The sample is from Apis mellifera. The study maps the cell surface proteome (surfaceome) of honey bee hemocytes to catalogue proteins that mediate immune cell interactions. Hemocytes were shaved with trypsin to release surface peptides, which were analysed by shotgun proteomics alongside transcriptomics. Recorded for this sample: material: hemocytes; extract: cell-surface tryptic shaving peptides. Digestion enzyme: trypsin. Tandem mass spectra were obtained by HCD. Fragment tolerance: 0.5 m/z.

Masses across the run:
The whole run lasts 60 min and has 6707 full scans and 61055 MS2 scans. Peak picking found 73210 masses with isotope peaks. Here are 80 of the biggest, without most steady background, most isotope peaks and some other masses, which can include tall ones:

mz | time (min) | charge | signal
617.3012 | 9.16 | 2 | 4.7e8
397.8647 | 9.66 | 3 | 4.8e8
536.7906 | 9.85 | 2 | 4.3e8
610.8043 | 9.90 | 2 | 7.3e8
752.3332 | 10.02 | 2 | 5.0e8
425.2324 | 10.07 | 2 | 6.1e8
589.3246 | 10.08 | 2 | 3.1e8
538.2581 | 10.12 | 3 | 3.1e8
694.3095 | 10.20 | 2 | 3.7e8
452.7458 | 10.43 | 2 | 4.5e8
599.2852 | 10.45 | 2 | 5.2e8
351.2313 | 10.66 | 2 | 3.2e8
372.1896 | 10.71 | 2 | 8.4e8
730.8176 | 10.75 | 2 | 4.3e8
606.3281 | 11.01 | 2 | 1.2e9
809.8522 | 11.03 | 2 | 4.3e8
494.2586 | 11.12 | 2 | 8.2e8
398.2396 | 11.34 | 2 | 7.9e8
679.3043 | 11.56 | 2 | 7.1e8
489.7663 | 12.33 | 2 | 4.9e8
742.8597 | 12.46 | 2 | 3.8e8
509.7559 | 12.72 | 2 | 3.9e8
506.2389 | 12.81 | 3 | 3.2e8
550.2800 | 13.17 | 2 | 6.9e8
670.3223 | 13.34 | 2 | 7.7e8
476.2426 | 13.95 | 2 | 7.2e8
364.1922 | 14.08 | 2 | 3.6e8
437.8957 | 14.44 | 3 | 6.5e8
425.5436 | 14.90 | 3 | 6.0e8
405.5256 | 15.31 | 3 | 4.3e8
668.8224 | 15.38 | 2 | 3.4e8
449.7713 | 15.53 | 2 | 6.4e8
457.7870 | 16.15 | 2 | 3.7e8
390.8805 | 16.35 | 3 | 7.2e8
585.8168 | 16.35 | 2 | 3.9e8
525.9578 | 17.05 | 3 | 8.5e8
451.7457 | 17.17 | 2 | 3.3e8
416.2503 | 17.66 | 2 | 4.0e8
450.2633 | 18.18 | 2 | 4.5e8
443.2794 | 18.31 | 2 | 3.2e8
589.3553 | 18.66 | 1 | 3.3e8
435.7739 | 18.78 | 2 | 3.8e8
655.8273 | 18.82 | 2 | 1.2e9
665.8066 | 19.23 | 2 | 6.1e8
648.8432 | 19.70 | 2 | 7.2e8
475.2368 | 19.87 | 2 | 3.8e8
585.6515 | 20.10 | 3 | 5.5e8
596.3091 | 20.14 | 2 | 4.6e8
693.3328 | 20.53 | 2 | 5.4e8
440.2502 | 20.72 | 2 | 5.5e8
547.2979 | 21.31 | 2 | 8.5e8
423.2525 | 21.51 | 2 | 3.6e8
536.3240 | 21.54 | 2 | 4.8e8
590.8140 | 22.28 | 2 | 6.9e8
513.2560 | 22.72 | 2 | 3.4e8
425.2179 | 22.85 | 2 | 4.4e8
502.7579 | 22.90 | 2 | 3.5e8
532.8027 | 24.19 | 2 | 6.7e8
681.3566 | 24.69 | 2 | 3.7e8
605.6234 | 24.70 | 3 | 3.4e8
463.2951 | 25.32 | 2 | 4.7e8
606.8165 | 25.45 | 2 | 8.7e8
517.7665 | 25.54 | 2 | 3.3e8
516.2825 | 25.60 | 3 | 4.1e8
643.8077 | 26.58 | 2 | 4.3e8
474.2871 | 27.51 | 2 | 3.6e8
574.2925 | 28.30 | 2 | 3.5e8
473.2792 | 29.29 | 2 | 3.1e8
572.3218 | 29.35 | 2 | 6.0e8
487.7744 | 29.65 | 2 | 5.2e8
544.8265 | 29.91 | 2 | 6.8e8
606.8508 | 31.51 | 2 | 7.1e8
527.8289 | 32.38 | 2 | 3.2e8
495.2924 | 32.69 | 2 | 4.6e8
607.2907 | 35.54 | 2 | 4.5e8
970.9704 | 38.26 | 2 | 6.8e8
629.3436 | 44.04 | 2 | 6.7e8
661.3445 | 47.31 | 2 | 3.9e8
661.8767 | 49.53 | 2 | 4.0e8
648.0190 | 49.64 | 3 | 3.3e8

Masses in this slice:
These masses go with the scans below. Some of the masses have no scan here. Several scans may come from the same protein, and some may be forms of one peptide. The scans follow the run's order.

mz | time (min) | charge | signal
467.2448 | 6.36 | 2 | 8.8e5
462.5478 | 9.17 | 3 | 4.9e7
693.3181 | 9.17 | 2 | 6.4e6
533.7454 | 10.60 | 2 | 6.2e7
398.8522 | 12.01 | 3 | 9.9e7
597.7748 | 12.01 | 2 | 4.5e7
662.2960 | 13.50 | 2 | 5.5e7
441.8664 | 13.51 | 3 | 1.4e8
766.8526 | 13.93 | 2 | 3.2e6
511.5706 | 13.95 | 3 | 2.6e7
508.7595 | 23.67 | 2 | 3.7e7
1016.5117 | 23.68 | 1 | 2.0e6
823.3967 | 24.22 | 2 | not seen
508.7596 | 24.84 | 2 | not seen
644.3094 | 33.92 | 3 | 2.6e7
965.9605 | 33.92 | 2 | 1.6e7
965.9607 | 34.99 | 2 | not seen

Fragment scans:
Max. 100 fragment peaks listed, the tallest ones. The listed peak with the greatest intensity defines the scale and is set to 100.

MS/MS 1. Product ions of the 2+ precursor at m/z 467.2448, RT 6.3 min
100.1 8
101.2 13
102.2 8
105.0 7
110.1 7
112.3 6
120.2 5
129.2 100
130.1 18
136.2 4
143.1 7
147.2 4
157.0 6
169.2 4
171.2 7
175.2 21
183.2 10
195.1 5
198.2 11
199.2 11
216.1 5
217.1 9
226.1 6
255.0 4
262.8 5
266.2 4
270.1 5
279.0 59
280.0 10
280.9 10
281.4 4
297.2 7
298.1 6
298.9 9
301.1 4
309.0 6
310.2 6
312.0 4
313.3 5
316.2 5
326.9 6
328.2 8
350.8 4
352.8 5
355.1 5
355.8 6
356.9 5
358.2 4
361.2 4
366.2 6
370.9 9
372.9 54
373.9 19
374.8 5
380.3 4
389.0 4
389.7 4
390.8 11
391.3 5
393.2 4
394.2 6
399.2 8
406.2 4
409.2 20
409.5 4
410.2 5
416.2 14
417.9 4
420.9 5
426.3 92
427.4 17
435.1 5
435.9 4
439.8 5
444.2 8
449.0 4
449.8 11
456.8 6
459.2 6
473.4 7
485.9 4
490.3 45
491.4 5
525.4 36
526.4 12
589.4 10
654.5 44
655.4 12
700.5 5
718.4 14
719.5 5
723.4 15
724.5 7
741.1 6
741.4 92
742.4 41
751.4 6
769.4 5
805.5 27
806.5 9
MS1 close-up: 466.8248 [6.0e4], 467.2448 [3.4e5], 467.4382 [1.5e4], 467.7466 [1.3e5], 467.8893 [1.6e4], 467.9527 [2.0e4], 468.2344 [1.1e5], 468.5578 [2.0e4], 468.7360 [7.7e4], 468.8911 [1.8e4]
Proposed peptides:
1. KSEVPAM[Oxidation]R | 99%
Source protein: Protein disulfide-isomerase (LOC551435, A0A7M7SQD3)
Ion assignments:
175.2 → y1
393.2 → y3
490.3 → y4
589.4 → y5
718.4 → y6
805.5 → y7
216.1 → b2
444.2 → b4
700.5 → y6-H2O
198.2 → b2-H2O
199.2 → b2-NH3
328.2 → b3-NH3
426.3 → b4-H2O
741.4 → b7-H2O
101.2 → a1
427.4 → b4-H2O iso1
491.4 → y4 iso1
719.5 → y6 iso1
742.4 → b7-H2O iso1
806.5 → y7 iso1

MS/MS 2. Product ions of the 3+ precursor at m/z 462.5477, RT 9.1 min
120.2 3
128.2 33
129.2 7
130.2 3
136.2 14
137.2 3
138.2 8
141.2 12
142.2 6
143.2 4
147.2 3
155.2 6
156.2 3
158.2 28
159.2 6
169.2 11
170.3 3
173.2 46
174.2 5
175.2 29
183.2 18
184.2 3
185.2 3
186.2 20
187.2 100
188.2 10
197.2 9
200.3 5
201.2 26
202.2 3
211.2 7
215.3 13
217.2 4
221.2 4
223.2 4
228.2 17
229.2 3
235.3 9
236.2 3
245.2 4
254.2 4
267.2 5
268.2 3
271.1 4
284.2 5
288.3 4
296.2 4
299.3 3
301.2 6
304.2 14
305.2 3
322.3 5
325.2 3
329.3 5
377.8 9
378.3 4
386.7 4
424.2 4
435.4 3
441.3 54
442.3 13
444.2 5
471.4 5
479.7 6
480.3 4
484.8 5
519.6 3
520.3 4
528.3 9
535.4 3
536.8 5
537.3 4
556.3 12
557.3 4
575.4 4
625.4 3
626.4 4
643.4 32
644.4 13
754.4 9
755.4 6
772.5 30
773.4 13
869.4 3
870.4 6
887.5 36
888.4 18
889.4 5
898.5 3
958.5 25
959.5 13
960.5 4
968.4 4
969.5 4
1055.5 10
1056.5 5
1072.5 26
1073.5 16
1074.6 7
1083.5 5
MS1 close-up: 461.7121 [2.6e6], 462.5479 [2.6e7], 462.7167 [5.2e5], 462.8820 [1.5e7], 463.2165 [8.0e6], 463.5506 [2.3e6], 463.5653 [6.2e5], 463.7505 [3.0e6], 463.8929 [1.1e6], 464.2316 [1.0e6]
Proposed peptides:
1. VTINADESDHER | 99%
Source protein: Protein disulfide-isomerase (LOC551435, A0A7M7SQD3)
Ion assignments:
175.2 → y1
304.2 → y2
441.3 → y3
556.3 → y4
643.4 → y5
772.5 → y6
887.5 → y7
444.2 → y7++
958.5 → y8
1072.5 → y9
536.8 → y9++
201.2 → b2
158.2 → y1-NH3
625.4 → y5-H2O
626.4 → y5-NH3
754.4 → y6-H2O
377.8 → y6-H2O++
1055.5 → y9-NH3
183.2 → b2-H2O
173.2 → a2
442.3 → y3 iso1
557.3 → y4 iso1
644.4 → y5 iso1
773.4 → y6 iso1
888.4 → y7 iso1
959.5 → y8 iso1
1056.5 → y9-NH3 iso1
1073.5 → y9 iso1

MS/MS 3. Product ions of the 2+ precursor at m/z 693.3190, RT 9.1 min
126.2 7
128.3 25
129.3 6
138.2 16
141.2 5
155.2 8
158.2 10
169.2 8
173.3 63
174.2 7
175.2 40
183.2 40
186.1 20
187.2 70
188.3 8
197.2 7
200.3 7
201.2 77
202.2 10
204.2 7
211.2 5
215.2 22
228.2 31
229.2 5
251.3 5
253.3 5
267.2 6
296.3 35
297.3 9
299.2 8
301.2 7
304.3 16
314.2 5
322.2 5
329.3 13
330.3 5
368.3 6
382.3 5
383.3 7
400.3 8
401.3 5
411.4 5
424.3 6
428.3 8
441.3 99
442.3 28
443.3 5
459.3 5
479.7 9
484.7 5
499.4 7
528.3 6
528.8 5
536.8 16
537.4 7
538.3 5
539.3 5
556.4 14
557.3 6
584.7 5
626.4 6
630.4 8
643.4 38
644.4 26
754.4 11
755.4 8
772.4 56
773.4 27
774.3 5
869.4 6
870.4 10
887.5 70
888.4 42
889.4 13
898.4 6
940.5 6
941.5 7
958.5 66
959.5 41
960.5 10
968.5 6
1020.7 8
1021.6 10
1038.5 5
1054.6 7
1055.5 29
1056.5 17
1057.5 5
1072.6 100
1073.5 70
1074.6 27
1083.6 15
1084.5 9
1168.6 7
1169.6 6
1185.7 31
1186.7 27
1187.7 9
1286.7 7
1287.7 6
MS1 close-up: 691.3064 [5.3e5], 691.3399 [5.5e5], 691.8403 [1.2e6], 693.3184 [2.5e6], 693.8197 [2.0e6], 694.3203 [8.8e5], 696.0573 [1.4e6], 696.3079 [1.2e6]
Same neutral mass as scan 2, in a different charge state and at about the same time. The peaks in common include scan 2's y3, y4, y5, y6, y7, y8, y9 and y9++.
Proposed peptides:
1. VTINADESDHER | 99%
Source protein: Protein disulfide-isomerase (LOC551435, A0A7M7SQD3)
Ion assignments:
175.2 → y1
304.3 → y2
441.3 → y3
556.4 → y4
643.4 → y5
772.4 → y6
887.5 → y7
958.5 → y8
479.7 → y8++
1072.6 → y9
536.8 → y9++
1185.7 → y10
1286.7 → y11
201.2 → b2
314.2 → b3
428.3 → b4
499.4 → b5
158.2 → y1-NH3
424.3 → y3-NH3
539.3 → y4-NH3
626.4 → y5-NH3
754.4 → y6-H2O
869.4 → y7-H2O
870.4 → y7-NH3
940.5 → y8-H2O
941.5 → y8-NH3
1055.5 → y9-NH3
1168.6 → y10-NH3
183.2 → b2-H2O
296.3 → b3-H2O
411.4 → b4-NH3
173.3 → a2
400.3 → a4
442.3 → y3 iso1
557.3 → y4 iso1
773.4 → y6 iso1
888.4 → y7 iso1
959.5 → y8 iso1
1056.5 → y9-NH3 iso1
1073.5 → y9 iso1
1169.6 → y10-NH3 iso1
1186.7 → y10 iso1
1287.7 → y11 iso1

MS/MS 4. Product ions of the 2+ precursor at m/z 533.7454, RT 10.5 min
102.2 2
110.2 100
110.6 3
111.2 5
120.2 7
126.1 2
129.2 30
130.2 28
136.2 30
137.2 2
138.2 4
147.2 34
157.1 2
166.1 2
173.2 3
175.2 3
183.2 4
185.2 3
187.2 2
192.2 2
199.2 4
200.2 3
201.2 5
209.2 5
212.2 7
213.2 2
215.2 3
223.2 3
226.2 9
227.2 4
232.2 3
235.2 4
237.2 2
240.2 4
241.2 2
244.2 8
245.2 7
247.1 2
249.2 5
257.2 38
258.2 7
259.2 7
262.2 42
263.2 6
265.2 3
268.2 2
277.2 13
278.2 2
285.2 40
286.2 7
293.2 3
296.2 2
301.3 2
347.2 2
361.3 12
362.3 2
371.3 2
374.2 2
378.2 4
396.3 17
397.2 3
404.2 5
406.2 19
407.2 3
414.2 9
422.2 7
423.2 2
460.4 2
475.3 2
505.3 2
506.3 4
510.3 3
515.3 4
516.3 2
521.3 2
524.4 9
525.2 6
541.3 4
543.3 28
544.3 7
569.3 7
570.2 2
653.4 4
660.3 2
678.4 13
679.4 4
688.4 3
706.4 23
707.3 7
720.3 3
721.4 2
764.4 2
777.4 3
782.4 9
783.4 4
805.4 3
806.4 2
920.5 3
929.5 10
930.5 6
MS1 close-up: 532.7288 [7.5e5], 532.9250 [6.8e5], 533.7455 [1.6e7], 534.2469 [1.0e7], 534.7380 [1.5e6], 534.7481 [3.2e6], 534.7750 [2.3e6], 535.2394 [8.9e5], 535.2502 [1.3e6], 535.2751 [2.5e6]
Proposed peptides:
1. HFEEYVDK | 99%
Source protein: Protein disulfide-isomerase (LOC551435, A0A7M7SQD3)
Ion assignments:
147.2 → y1
262.2 → y2
361.3 → y3
524.4 → y4
653.4 → y5
782.4 → y6
929.5 → y7
285.2 → b2
414.2 → b3
543.3 → b4
706.4 → b5
805.4 → b6
920.5 → b7
129.2 → y1-H2O
244.2 → y2-H2O
506.3 → y4-H2O
396.3 → b3-H2O
688.4 → b5-H2O
257.2 → a2
515.3 → a4
678.4 → a5
777.4 → a6
120.2 → imm(F)
136.2 → imm(Y)
362.3 → y3 iso1
544.3 → b4 iso1
707.3 → b5 iso1
783.4 → y6 iso1
806.4 → b6 iso1
930.5 → y7 iso1

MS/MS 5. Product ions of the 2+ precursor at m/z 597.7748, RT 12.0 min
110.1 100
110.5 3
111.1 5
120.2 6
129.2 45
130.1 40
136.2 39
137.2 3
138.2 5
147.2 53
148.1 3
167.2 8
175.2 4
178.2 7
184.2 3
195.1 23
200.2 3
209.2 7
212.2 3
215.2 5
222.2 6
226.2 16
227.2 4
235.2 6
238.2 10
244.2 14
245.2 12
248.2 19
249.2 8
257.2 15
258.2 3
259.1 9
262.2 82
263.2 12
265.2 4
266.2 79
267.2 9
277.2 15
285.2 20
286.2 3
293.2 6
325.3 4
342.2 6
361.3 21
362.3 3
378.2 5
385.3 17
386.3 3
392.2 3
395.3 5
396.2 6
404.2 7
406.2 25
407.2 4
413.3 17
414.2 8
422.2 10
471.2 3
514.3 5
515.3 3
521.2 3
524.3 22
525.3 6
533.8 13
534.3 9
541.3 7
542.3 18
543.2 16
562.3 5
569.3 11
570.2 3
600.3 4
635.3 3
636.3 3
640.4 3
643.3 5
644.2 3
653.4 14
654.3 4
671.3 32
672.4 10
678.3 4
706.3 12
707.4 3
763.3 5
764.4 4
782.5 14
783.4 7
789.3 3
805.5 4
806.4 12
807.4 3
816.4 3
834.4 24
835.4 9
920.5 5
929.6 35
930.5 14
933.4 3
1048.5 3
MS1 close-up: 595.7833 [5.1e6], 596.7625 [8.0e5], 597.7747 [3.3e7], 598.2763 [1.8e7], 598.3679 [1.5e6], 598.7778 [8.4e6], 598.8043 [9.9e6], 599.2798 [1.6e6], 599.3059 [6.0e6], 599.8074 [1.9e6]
Against scan 4, the neutral mass is about 128.06 Da heavier. Shared peaks include that scan's y1, y2, y3, y4, y6 and y7. Moved by the same mass: that scan's b2 to 413.3 (b4 here), b3 to 542.3 (b5 here), b4 to 671.3 (b6 here), b5 to 834.4 (b7 here), b6 to 933.4 (b8 here).
Proposed peptides:
1. AGHFEEYVDK | 99%
Source protein: Protein disulfide-isomerase (LOC551435, A0A7M7SQD3)
Ion assignments:
147.2 → y1
262.2 → y2
361.3 → y3
524.3 → y4
782.5 → y6
929.6 → y7
533.8 → y8++
562.3 → y9++
266.2 → b3
413.3 → b4
542.3 → b5
671.3 → b6
834.4 → b7
933.4 → b8
244.2 → y2-H2O
248.2 → b3-H2O
395.3 → b4-H2O
816.4 → b7-H2O
238.2 → a3
385.3 → a4
514.3 → a5
643.3 → a6
806.4 → a7
129.2 → b2 or y1-H2O
653.4 → y5 or b6-H2O
110.1 → imm(H)
120.2 → imm(F)
136.2 → imm(Y)
362.3 → y3 iso1
525.3 → y4 iso1
672.4 → b6 iso1
783.4 → y6 iso1
835.4 → b7 iso1
930.5 → y7 iso1

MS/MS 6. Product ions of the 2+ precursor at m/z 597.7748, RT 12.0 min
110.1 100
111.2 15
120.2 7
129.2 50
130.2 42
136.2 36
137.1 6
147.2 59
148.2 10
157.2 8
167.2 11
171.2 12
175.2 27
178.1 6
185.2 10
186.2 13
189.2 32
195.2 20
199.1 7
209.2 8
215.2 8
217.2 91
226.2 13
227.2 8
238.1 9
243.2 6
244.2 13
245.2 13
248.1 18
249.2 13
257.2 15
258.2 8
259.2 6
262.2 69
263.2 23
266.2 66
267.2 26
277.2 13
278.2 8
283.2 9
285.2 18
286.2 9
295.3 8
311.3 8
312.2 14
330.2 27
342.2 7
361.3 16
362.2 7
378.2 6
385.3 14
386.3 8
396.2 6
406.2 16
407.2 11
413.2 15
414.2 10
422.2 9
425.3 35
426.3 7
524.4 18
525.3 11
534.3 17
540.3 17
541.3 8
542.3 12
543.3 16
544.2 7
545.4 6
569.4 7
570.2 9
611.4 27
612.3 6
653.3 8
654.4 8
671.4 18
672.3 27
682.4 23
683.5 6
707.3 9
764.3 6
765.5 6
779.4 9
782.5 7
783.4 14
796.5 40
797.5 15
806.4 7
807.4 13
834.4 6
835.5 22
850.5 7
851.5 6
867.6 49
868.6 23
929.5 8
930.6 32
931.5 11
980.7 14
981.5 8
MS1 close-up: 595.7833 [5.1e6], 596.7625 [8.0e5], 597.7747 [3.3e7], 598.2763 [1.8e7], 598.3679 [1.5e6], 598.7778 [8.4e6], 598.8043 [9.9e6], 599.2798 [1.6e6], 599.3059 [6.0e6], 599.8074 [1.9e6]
Same precursor as scan 5 and at about the same time. The peaks in common include that scan's b6, b7, y1, y2, y3, y4, y6 and y7.
Proposed peptides:
1. AGHFEEYVDK | 99%
Source protein: Protein disulfide-isomerase (LOC551435, A0A7M7SQD3)
Ion assignments:
147.2 → y1
262.2 → y2
361.3 → y3
524.4 → y4
782.5 → y6
929.5 → y7
266.2 → b3
413.2 → b4
542.3 → b5
671.4 → b6
834.4 → b7
244.2 → y2-H2O
764.3 → y6-H2O
248.1 → b3-H2O
238.1 → a3
385.3 → a4
806.4 → a7
129.2 → b2 or y1-H2O
653.3 → y5 or b6-H2O
110.1 → imm(H)
120.2 → imm(F)
136.2 → imm(Y)

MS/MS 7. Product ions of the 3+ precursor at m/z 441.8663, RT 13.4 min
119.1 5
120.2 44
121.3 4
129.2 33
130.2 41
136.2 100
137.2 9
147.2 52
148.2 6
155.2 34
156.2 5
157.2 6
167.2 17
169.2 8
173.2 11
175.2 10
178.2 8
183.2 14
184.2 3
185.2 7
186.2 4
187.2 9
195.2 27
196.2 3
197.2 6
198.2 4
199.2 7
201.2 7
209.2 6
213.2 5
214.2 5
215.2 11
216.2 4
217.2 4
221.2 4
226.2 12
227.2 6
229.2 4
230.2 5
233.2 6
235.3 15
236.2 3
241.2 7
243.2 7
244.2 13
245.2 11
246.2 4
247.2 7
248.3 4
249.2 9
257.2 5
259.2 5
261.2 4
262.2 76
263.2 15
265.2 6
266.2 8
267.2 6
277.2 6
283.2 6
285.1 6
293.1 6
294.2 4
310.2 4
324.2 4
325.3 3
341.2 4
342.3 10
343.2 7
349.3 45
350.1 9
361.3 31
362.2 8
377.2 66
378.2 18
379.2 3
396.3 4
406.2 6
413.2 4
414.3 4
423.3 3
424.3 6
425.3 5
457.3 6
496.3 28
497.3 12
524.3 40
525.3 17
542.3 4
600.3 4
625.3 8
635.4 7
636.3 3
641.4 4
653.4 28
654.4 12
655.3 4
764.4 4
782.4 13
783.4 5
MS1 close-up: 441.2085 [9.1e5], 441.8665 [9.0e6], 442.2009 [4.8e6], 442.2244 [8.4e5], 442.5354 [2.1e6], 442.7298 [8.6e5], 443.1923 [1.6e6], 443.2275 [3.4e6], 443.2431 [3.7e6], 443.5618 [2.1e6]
Against scan 5, the neutral mass is about 129.04 Da heavier. The peaks in common include that scan's y1, y2, y3, y4 and y6. Shifted by that mass: scan 5's b4 to 542.3 (b5 here).
Proposed peptides:
1. EAGHFEEYVDK | 99%
Source protein: Protein disulfide-isomerase (LOC551435, A0A7M7SQD3)
Ion assignments:
147.2 → y1
262.2 → y2
361.3 → y3
524.3 → y4
653.4 → y5
782.4 → y6
201.2 → b2
542.3 → b5
129.2 → y1-H2O
244.2 → y2-H2O
183.2 → b2-H2O
377.2 → b4-H2O
173.2 → a2
230.2 → a3
120.2 → imm(F)
136.2 → imm(Y)
362.2 → y3 iso1
378.2 → b4-H2O iso1
525.3 → y4 iso1
654.4 → y5 iso1
783.4 → y6 iso1

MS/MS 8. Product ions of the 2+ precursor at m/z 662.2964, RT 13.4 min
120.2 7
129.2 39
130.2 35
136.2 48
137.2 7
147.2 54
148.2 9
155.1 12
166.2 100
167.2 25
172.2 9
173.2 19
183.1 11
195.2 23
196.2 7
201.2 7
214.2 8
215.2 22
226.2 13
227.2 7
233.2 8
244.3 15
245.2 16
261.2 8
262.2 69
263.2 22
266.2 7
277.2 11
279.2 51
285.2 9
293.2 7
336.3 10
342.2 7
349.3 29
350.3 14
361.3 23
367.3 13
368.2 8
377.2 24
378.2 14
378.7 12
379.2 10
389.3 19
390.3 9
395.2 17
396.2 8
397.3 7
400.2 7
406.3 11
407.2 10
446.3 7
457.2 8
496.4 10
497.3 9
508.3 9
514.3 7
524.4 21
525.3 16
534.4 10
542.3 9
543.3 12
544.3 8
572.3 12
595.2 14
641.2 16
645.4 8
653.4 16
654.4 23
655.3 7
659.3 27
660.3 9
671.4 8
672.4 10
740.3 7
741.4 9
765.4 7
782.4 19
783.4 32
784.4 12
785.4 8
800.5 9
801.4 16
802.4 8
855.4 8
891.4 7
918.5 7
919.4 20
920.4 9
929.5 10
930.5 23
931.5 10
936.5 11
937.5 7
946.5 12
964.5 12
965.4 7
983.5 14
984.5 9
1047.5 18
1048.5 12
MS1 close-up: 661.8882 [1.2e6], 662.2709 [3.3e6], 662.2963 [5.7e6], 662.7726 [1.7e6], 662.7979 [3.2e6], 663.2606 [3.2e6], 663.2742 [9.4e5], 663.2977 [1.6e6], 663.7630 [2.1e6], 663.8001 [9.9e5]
Same neutral mass as scan 7, in a different charge state and at about the same time. The peaks in common include scan 7's b2, b5, y1, y2, y3, y4 and y6.
Proposed peptides:
1. EAGHFEEYVDK | 99%
Source protein: Protein disulfide-isomerase (LOC551435, A0A7M7SQD3)
Ion assignments:
147.2 → y1
262.2 → y2
361.3 → y3
524.4 → y4
782.4 → y6
929.5 → y7
201.2 → b2
395.2 → b4
542.3 → b5
671.4 → b6
800.5 → b7
129.2 → y1-H2O
244.3 → y2-H2O
245.2 → y2-NH3
765.4 → y6-NH3
183.1 → b2-H2O
377.2 → b4-H2O
173.2 → a2
367.3 → a4
514.3 → a5
120.2 → imm(F)
136.2 → imm(Y)

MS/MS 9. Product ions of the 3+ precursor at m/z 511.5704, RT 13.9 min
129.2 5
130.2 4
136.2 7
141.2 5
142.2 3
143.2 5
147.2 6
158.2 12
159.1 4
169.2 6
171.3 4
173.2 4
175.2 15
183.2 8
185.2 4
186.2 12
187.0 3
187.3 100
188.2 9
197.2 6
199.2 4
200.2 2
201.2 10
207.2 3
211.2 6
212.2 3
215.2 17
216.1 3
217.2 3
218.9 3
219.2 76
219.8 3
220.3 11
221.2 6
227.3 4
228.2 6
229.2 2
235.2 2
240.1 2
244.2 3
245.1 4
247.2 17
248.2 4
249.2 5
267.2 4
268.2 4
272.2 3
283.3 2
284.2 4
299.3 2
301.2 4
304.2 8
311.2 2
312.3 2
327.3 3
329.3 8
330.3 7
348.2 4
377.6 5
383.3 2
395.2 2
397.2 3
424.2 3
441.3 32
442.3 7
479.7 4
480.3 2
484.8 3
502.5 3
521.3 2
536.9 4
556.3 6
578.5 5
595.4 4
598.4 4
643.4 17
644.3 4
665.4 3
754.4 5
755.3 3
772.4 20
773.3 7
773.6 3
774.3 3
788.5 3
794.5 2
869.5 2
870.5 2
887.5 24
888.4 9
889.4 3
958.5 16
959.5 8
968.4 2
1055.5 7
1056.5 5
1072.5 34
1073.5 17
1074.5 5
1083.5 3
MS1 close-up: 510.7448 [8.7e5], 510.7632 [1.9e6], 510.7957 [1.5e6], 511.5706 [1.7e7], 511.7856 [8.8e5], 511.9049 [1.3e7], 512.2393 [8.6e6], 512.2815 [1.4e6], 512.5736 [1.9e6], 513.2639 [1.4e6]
Against scan 3, this peptide measures about 147.07 Da heavier. Recurring here: that scan's y2, y3, y4, y5, y6, y7, y8 and y9. Moved by the same mass: that scan's b2 to 348.2 (b3 here).
Proposed peptides:
1. FVTINADESDHER | 99%
Source protein: Protein disulfide-isomerase (LOC551435, A0A7M7SQD3)
Ion assignments:
175.2 → y1
304.2 → y2
441.3 → y3
556.3 → y4
643.4 → y5
772.4 → y6
887.5 → y7
958.5 → y8
1072.5 → y9
247.2 → b2
348.2 → b3
158.2 → y1-NH3
219.2 → a2
442.3 → y3 iso1
644.3 → y5 iso1
773.3 → y6 iso1
888.4 → y7 iso1
959.5 → y8 iso1
1073.5 → y9 iso1

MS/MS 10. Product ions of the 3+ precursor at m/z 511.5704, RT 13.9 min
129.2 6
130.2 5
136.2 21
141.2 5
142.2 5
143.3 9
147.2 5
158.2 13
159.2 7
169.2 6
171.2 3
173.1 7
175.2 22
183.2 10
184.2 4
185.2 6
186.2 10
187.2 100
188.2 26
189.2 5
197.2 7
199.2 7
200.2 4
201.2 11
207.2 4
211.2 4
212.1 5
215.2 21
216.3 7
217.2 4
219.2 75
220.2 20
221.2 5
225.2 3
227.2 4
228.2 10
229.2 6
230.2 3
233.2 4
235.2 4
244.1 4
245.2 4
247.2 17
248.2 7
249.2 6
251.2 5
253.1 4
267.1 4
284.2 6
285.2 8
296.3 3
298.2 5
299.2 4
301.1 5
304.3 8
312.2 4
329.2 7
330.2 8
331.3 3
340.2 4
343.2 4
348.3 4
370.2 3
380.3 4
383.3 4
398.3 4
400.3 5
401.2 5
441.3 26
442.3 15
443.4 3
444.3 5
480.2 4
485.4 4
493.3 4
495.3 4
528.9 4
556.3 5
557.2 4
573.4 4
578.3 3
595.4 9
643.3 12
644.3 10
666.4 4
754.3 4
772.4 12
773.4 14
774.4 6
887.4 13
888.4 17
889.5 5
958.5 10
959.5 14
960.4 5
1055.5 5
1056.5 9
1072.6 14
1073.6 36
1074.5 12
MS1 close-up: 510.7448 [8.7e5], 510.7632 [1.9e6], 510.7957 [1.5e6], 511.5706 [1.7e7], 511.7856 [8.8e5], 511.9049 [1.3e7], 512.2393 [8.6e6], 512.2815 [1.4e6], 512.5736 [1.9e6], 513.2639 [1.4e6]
Same precursor as scan 9 and at about the same time. Recurring here: scan 9's y2, y3, y4, y5, y6, y7, y8 and y9.
Proposed peptides:
1. FVTINADESDHER | 99%
Source protein: Protein disulfide-isomerase (LOC551435, A0A7M7SQD3)
Ion assignments:
175.2 → y1
304.3 → y2
441.3 → y3
556.3 → y4
643.3 → y5
772.4 → y6
887.4 → y7
958.5 → y8
1072.6 → y9
247.2 → b2
348.3 → b3
158.2 → y1-NH3
330.2 → b3-H2O
959.5 → b9-H2O
219.2 → a2
960.4 → b9-H2O iso1

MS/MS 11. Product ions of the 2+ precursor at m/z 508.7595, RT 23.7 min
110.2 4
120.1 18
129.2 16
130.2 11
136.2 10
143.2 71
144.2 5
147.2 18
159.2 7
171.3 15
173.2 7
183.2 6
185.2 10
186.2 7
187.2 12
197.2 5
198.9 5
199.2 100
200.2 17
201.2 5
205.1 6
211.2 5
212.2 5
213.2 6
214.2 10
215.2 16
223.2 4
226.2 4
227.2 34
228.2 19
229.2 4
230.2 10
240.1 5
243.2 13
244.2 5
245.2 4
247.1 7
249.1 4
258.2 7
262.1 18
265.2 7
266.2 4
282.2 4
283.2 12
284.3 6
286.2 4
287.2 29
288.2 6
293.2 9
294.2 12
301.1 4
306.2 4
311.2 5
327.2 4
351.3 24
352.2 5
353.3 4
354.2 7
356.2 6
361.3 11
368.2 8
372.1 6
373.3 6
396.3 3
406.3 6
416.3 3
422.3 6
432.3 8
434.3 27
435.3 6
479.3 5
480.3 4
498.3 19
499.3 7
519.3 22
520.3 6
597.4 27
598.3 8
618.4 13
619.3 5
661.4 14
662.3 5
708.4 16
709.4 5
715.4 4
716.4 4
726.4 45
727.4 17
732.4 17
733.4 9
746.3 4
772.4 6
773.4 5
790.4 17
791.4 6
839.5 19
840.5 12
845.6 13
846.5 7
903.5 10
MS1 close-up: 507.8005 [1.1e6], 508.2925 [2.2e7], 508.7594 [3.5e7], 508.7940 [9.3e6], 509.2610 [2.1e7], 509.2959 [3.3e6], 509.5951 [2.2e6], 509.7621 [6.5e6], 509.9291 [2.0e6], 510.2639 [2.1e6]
Proposed peptides:
1. ILEYFGM[Oxidation]K | 99%
Source protein: Protein disulfide-isomerase (LOC551435, A0A7M7SQD3)
Ion assignments:
147.2 → y1
294.2 → y2
351.3 → y3
498.3 → y4
661.4 → y5
790.4 → y6
903.5 → y7
227.2 → b2
356.2 → b3
519.3 → b4
129.2 → y1-H2O
772.4 → y6-H2O
199.2 → a2
120.1 → imm(F)
136.2 → imm(Y)
352.2 → y3 iso1
499.3 → y4 iso1
520.3 → b4 iso1
662.3 → y5 iso1
791.4 → y6 iso1

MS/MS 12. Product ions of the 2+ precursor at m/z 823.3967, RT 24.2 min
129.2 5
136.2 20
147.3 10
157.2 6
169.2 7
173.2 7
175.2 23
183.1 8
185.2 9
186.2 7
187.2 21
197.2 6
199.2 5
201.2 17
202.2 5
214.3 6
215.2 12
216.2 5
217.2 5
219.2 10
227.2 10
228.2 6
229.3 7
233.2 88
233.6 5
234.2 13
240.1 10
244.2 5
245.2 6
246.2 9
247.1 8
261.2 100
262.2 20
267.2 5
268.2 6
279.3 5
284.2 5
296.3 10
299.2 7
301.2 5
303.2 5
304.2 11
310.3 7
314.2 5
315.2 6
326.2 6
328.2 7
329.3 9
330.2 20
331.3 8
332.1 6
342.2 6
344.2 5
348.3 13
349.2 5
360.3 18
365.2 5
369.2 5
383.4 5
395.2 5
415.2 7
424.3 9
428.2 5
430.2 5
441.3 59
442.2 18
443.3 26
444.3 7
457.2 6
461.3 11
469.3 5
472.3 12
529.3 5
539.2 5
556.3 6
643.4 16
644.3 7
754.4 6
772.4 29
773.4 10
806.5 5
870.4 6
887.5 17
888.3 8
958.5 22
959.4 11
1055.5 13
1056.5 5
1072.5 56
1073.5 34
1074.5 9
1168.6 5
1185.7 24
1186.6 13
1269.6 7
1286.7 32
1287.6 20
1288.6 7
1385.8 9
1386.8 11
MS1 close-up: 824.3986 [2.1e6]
Compared with scan 9, the neutral mass is about 113.09 Da heavier. Shared peaks include that scan's y1, y2, y3, y5, y6, y7, y8 and y9. Moved by the same mass: that scan's b2 to 360.3 (b3 here), b3 to 461.3 (b4 here).
Proposed peptides:
1. LFVTINADESDHER | 99%
Source protein: Protein disulfide-isomerase (LOC551435, A0A7M7SQD3)
Ion assignments:
175.2 → y1
304.2 → y2
441.3 → y3
643.4 → y5
772.4 → y6
887.5 → y7
958.5 → y8
1072.5 → y9
1185.7 → y10
1286.7 → y11
1385.8 → y12
261.2 → b2
360.3 → b3
461.3 → b4
157.2 → y1-H2O
424.3 → y3-NH3
754.4 → y6-H2O
870.4 → y7-NH3
1055.5 → y9-NH3
1168.6 → y10-NH3
1269.6 → y11-NH3
342.2 → b3-H2O
443.3 → b4-H2O
233.2 → a2
442.2 → y3 iso1
644.3 → y5 iso1
773.4 → y6 iso1
888.3 → y7 iso1
959.4 → y8 iso1
1056.5 → y9-NH3 iso1
1073.5 → y9 iso1
1186.6 → y10 iso1
1287.6 → y11 iso1

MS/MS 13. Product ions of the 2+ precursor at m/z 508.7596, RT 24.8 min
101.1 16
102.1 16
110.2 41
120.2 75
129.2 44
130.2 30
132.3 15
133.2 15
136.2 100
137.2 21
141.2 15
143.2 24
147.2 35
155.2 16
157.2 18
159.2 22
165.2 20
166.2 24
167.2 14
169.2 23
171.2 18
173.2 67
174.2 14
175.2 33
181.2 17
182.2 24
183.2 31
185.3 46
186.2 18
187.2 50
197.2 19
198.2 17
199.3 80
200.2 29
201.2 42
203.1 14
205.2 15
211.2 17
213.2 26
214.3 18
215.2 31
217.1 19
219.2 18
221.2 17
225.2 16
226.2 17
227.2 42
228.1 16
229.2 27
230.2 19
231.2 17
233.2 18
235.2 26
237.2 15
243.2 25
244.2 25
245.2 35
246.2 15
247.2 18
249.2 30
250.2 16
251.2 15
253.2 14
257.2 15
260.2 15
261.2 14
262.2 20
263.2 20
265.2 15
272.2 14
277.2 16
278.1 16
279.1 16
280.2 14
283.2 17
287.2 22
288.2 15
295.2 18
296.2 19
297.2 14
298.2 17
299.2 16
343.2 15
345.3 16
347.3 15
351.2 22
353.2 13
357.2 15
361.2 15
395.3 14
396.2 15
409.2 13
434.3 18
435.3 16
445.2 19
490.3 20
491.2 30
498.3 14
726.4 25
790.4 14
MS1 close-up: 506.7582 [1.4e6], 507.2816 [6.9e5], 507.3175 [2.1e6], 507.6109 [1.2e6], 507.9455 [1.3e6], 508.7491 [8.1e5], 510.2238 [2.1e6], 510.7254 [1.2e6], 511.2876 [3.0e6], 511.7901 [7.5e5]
Same precursor as scan 11. The peaks in common include scan 11's b2, y1, y3, y4 and y6.
Proposed peptides:
1. ILEYFGM[Oxidation]K | 85%
Source protein: Protein disulfide-isomerase (LOC551435, A0A7M7SQD3)
Ion assignments:
147.2 → y1
351.2 → y3
498.3 → y4
790.4 → y6
227.2 → b2
129.2 → y1-H2O
199.3 → a2
120.2 → imm(F)
136.2 → imm(Y)

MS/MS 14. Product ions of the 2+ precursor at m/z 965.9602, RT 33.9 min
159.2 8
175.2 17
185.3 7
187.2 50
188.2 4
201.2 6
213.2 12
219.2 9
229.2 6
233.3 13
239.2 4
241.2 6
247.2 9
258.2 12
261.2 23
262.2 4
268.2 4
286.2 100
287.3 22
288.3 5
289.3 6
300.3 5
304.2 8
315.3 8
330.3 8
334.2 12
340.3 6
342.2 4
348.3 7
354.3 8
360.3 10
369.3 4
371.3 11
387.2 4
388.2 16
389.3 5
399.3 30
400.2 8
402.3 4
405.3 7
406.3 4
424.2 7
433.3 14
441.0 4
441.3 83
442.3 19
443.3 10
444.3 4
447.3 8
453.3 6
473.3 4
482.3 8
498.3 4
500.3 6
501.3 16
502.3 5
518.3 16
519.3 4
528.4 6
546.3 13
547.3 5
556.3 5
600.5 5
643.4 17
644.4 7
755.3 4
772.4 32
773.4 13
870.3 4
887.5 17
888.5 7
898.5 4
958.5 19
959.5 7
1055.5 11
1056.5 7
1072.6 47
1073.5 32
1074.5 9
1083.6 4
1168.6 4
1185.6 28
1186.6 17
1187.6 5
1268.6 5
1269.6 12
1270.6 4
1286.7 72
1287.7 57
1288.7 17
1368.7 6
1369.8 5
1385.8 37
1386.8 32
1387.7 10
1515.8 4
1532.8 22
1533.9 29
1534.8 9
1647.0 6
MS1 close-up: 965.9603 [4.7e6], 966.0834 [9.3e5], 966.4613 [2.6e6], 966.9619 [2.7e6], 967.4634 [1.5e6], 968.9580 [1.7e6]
Against scan 12, the neutral mass is about 285.13 Da heavier. Shared peaks include that scan's y5, y6, y7, y8, y9, y10, y11 and y12. Moved by the same mass: scan 12's b2 to 546.3 (b5 here).
Proposed peptides:
1. GEVLFVTINADESDHER | 99%
Source protein: Protein disulfide-isomerase (LOC551435, A0A7M7SQD3)
Ion assignments:
175.2 → y1
304.2 → y2
441.3 → y3
556.3 → y4
643.4 → y5
772.4 → y6
887.5 → y7
958.5 → y8
1072.6 → y9
1185.6 → y10
1286.7 → y11
1385.8 → y12
1532.8 → y13
187.2 → b2
286.2 → b3
399.3 → b4
546.3 → b5
424.2 → y3-NH3
755.3 → y6-NH3
1055.5 → y9-NH3
1168.6 → y10-NH3
1268.6 → y11-H2O
1269.6 → y11-NH3
1368.7 → y12-NH3
1515.8 → y13-NH3
268.2 → b3-H2O
528.4 → b5-H2O
159.2 → a2
258.2 → a3
371.3 → a4
518.3 → a5
400.2 → b4 iso1
442.3 → y3 iso1
547.3 → b5 iso1
644.4 → y5 iso1
773.4 → y6 iso1
888.5 → y7 iso1
959.5 → y8 iso1
1056.5 → y9-NH3 iso1
1073.5 → y9 iso1
1186.6 → y10 iso1
1287.7 → y11 iso1
1369.8 → y12-NH3 iso1
1386.8 → y12 iso1

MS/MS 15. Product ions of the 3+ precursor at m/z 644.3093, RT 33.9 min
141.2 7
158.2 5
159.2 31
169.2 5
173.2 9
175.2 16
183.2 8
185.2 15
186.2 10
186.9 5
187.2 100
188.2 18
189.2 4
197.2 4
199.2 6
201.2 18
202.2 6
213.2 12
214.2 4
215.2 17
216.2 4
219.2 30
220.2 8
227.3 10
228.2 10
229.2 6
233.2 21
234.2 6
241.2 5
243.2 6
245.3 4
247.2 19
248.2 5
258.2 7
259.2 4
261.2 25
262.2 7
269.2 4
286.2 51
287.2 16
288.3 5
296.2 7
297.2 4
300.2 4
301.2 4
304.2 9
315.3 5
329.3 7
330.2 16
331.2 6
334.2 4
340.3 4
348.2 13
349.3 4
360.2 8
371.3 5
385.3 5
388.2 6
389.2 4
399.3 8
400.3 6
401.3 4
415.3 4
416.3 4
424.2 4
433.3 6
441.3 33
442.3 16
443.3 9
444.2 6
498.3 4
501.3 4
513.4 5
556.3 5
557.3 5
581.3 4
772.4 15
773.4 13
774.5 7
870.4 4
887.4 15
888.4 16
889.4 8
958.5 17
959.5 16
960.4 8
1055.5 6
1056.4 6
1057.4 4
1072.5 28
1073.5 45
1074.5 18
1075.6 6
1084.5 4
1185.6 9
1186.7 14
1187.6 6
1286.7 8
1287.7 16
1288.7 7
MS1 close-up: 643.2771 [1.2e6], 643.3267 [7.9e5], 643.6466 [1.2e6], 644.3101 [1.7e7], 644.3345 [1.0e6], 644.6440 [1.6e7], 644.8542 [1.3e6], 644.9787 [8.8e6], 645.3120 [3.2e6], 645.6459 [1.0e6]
Same neutral mass as scan 14, in a different charge state and at about the same time. Recurring here: that scan's y3, y4, y6, y7, y8, y9, y10 and y11.
Proposed peptides:
1. GEVLFVTINADESDHER | 99%
Source protein: Protein disulfide-isomerase (LOC551435, A0A7M7SQD3)
Ion assignments:
175.2 → y1
304.2 → y2
441.3 → y3
556.3 → y4
772.4 → y6
887.4 → y7
958.5 → y8
1072.5 → y9
1185.6 → y10
1286.7 → y11
187.2 → b2
286.2 → b3
399.3 → b4
169.2 → b2-H2O
159.2 → a2

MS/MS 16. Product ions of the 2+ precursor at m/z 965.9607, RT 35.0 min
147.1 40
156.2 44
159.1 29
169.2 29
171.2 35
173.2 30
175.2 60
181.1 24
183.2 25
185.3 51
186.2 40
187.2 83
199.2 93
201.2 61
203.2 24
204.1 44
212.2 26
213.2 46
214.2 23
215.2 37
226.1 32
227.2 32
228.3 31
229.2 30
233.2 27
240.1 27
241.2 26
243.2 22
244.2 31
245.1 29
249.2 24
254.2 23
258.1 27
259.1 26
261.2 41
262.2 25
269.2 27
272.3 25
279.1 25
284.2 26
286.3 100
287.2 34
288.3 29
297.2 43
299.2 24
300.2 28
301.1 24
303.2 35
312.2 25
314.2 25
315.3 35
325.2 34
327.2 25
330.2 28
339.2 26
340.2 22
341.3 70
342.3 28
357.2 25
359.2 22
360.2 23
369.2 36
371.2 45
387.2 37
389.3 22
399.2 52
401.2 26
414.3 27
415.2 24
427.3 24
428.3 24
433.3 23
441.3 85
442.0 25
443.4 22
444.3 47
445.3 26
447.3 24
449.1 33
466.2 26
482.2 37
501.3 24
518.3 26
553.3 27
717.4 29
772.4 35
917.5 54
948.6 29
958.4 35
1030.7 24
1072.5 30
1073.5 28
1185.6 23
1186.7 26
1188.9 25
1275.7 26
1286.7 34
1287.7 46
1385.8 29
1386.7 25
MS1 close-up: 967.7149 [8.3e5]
The same neutral mass as scan 15, at another charge. The peaks in common include scan 15's b4, y1, y3, y6, y8, y9, y10 and y11.
Proposed peptides:
1. GEVLFVTINADESDHER | 99%
Source protein: Protein disulfide-isomerase (LOC551435, A0A7M7SQD3)
Ion assignments:
175.2 → y1
441.3 → y3
772.4 → y6
958.4 → y8
1072.5 → y9
1185.6 → y10
1286.7 → y11
1385.8 → y12
187.2 → b2
286.3 → b3
399.2 → b4
169.2 → b2-H2O
159.1 → a2
258.1 → a3
518.3 → a5
1386.7 → y12 iso1

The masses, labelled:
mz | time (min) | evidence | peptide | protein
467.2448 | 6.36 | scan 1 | KSEVPAM[Oxidation]R | Protein disulfide-isomerase (A0A7M7SQD3)
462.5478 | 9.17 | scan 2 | VTINADESDHER | Protein disulfide-isomerase (A0A7M7SQD3)
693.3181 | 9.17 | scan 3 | VTINADESDHER | Protein disulfide-isomerase (A0A7M7SQD3)
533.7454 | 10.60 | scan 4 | HFEEYVDK | Protein disulfide-isomerase (A0A7M7SQD3)
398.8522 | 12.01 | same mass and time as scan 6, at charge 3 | AGHFEEYVDK | Protein disulfide-isomerase (A0A7M7SQD3)
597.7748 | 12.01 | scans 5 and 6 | AGHFEEYVDK | Protein disulfide-isomerase (A0A7M7SQD3)
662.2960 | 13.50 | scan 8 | EAGHFEEYVDK | Protein disulfide-isomerase (A0A7M7SQD3)
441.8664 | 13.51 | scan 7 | EAGHFEEYVDK | Protein disulfide-isomerase (A0A7M7SQD3)
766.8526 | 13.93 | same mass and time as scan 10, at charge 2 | FVTINADESDHER | Protein disulfide-isomerase (A0A7M7SQD3)
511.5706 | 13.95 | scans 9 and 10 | FVTINADESDHER | Protein disulfide-isomerase (A0A7M7SQD3)
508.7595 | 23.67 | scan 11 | ILEYFGM[Oxidation]K | Protein disulfide-isomerase (A0A7M7SQD3)
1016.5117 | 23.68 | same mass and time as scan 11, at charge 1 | ILEYFGM[Oxidation]K | Protein disulfide-isomerase (A0A7M7SQD3)
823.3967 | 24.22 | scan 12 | LFVTINADESDHER | Protein disulfide-isomerase (A0A7M7SQD3)
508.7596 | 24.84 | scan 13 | ILEYFGM[Oxidation]K | Protein disulfide-isomerase (A0A7M7SQD3)
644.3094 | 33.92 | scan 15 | GEVLFVTINADESDHER | Protein disulfide-isomerase (A0A7M7SQD3)
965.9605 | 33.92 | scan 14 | GEVLFVTINADESDHER | Protein disulfide-isomerase (A0A7M7SQD3)
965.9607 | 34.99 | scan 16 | GEVLFVTINADESDHER | Protein disulfide-isomerase (A0A7M7SQD3)

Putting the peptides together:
- Scans 1, 2, 3, 4, 5, 6, 7, 8, 9, 10, 11, 12, 13, 14, 15 and 16: 9 peptides of Protein disulfide-isomerase (LOC551435, A0A7M7SQD3). These scans cover residues 262-272 and 282-314 of its 495 residues.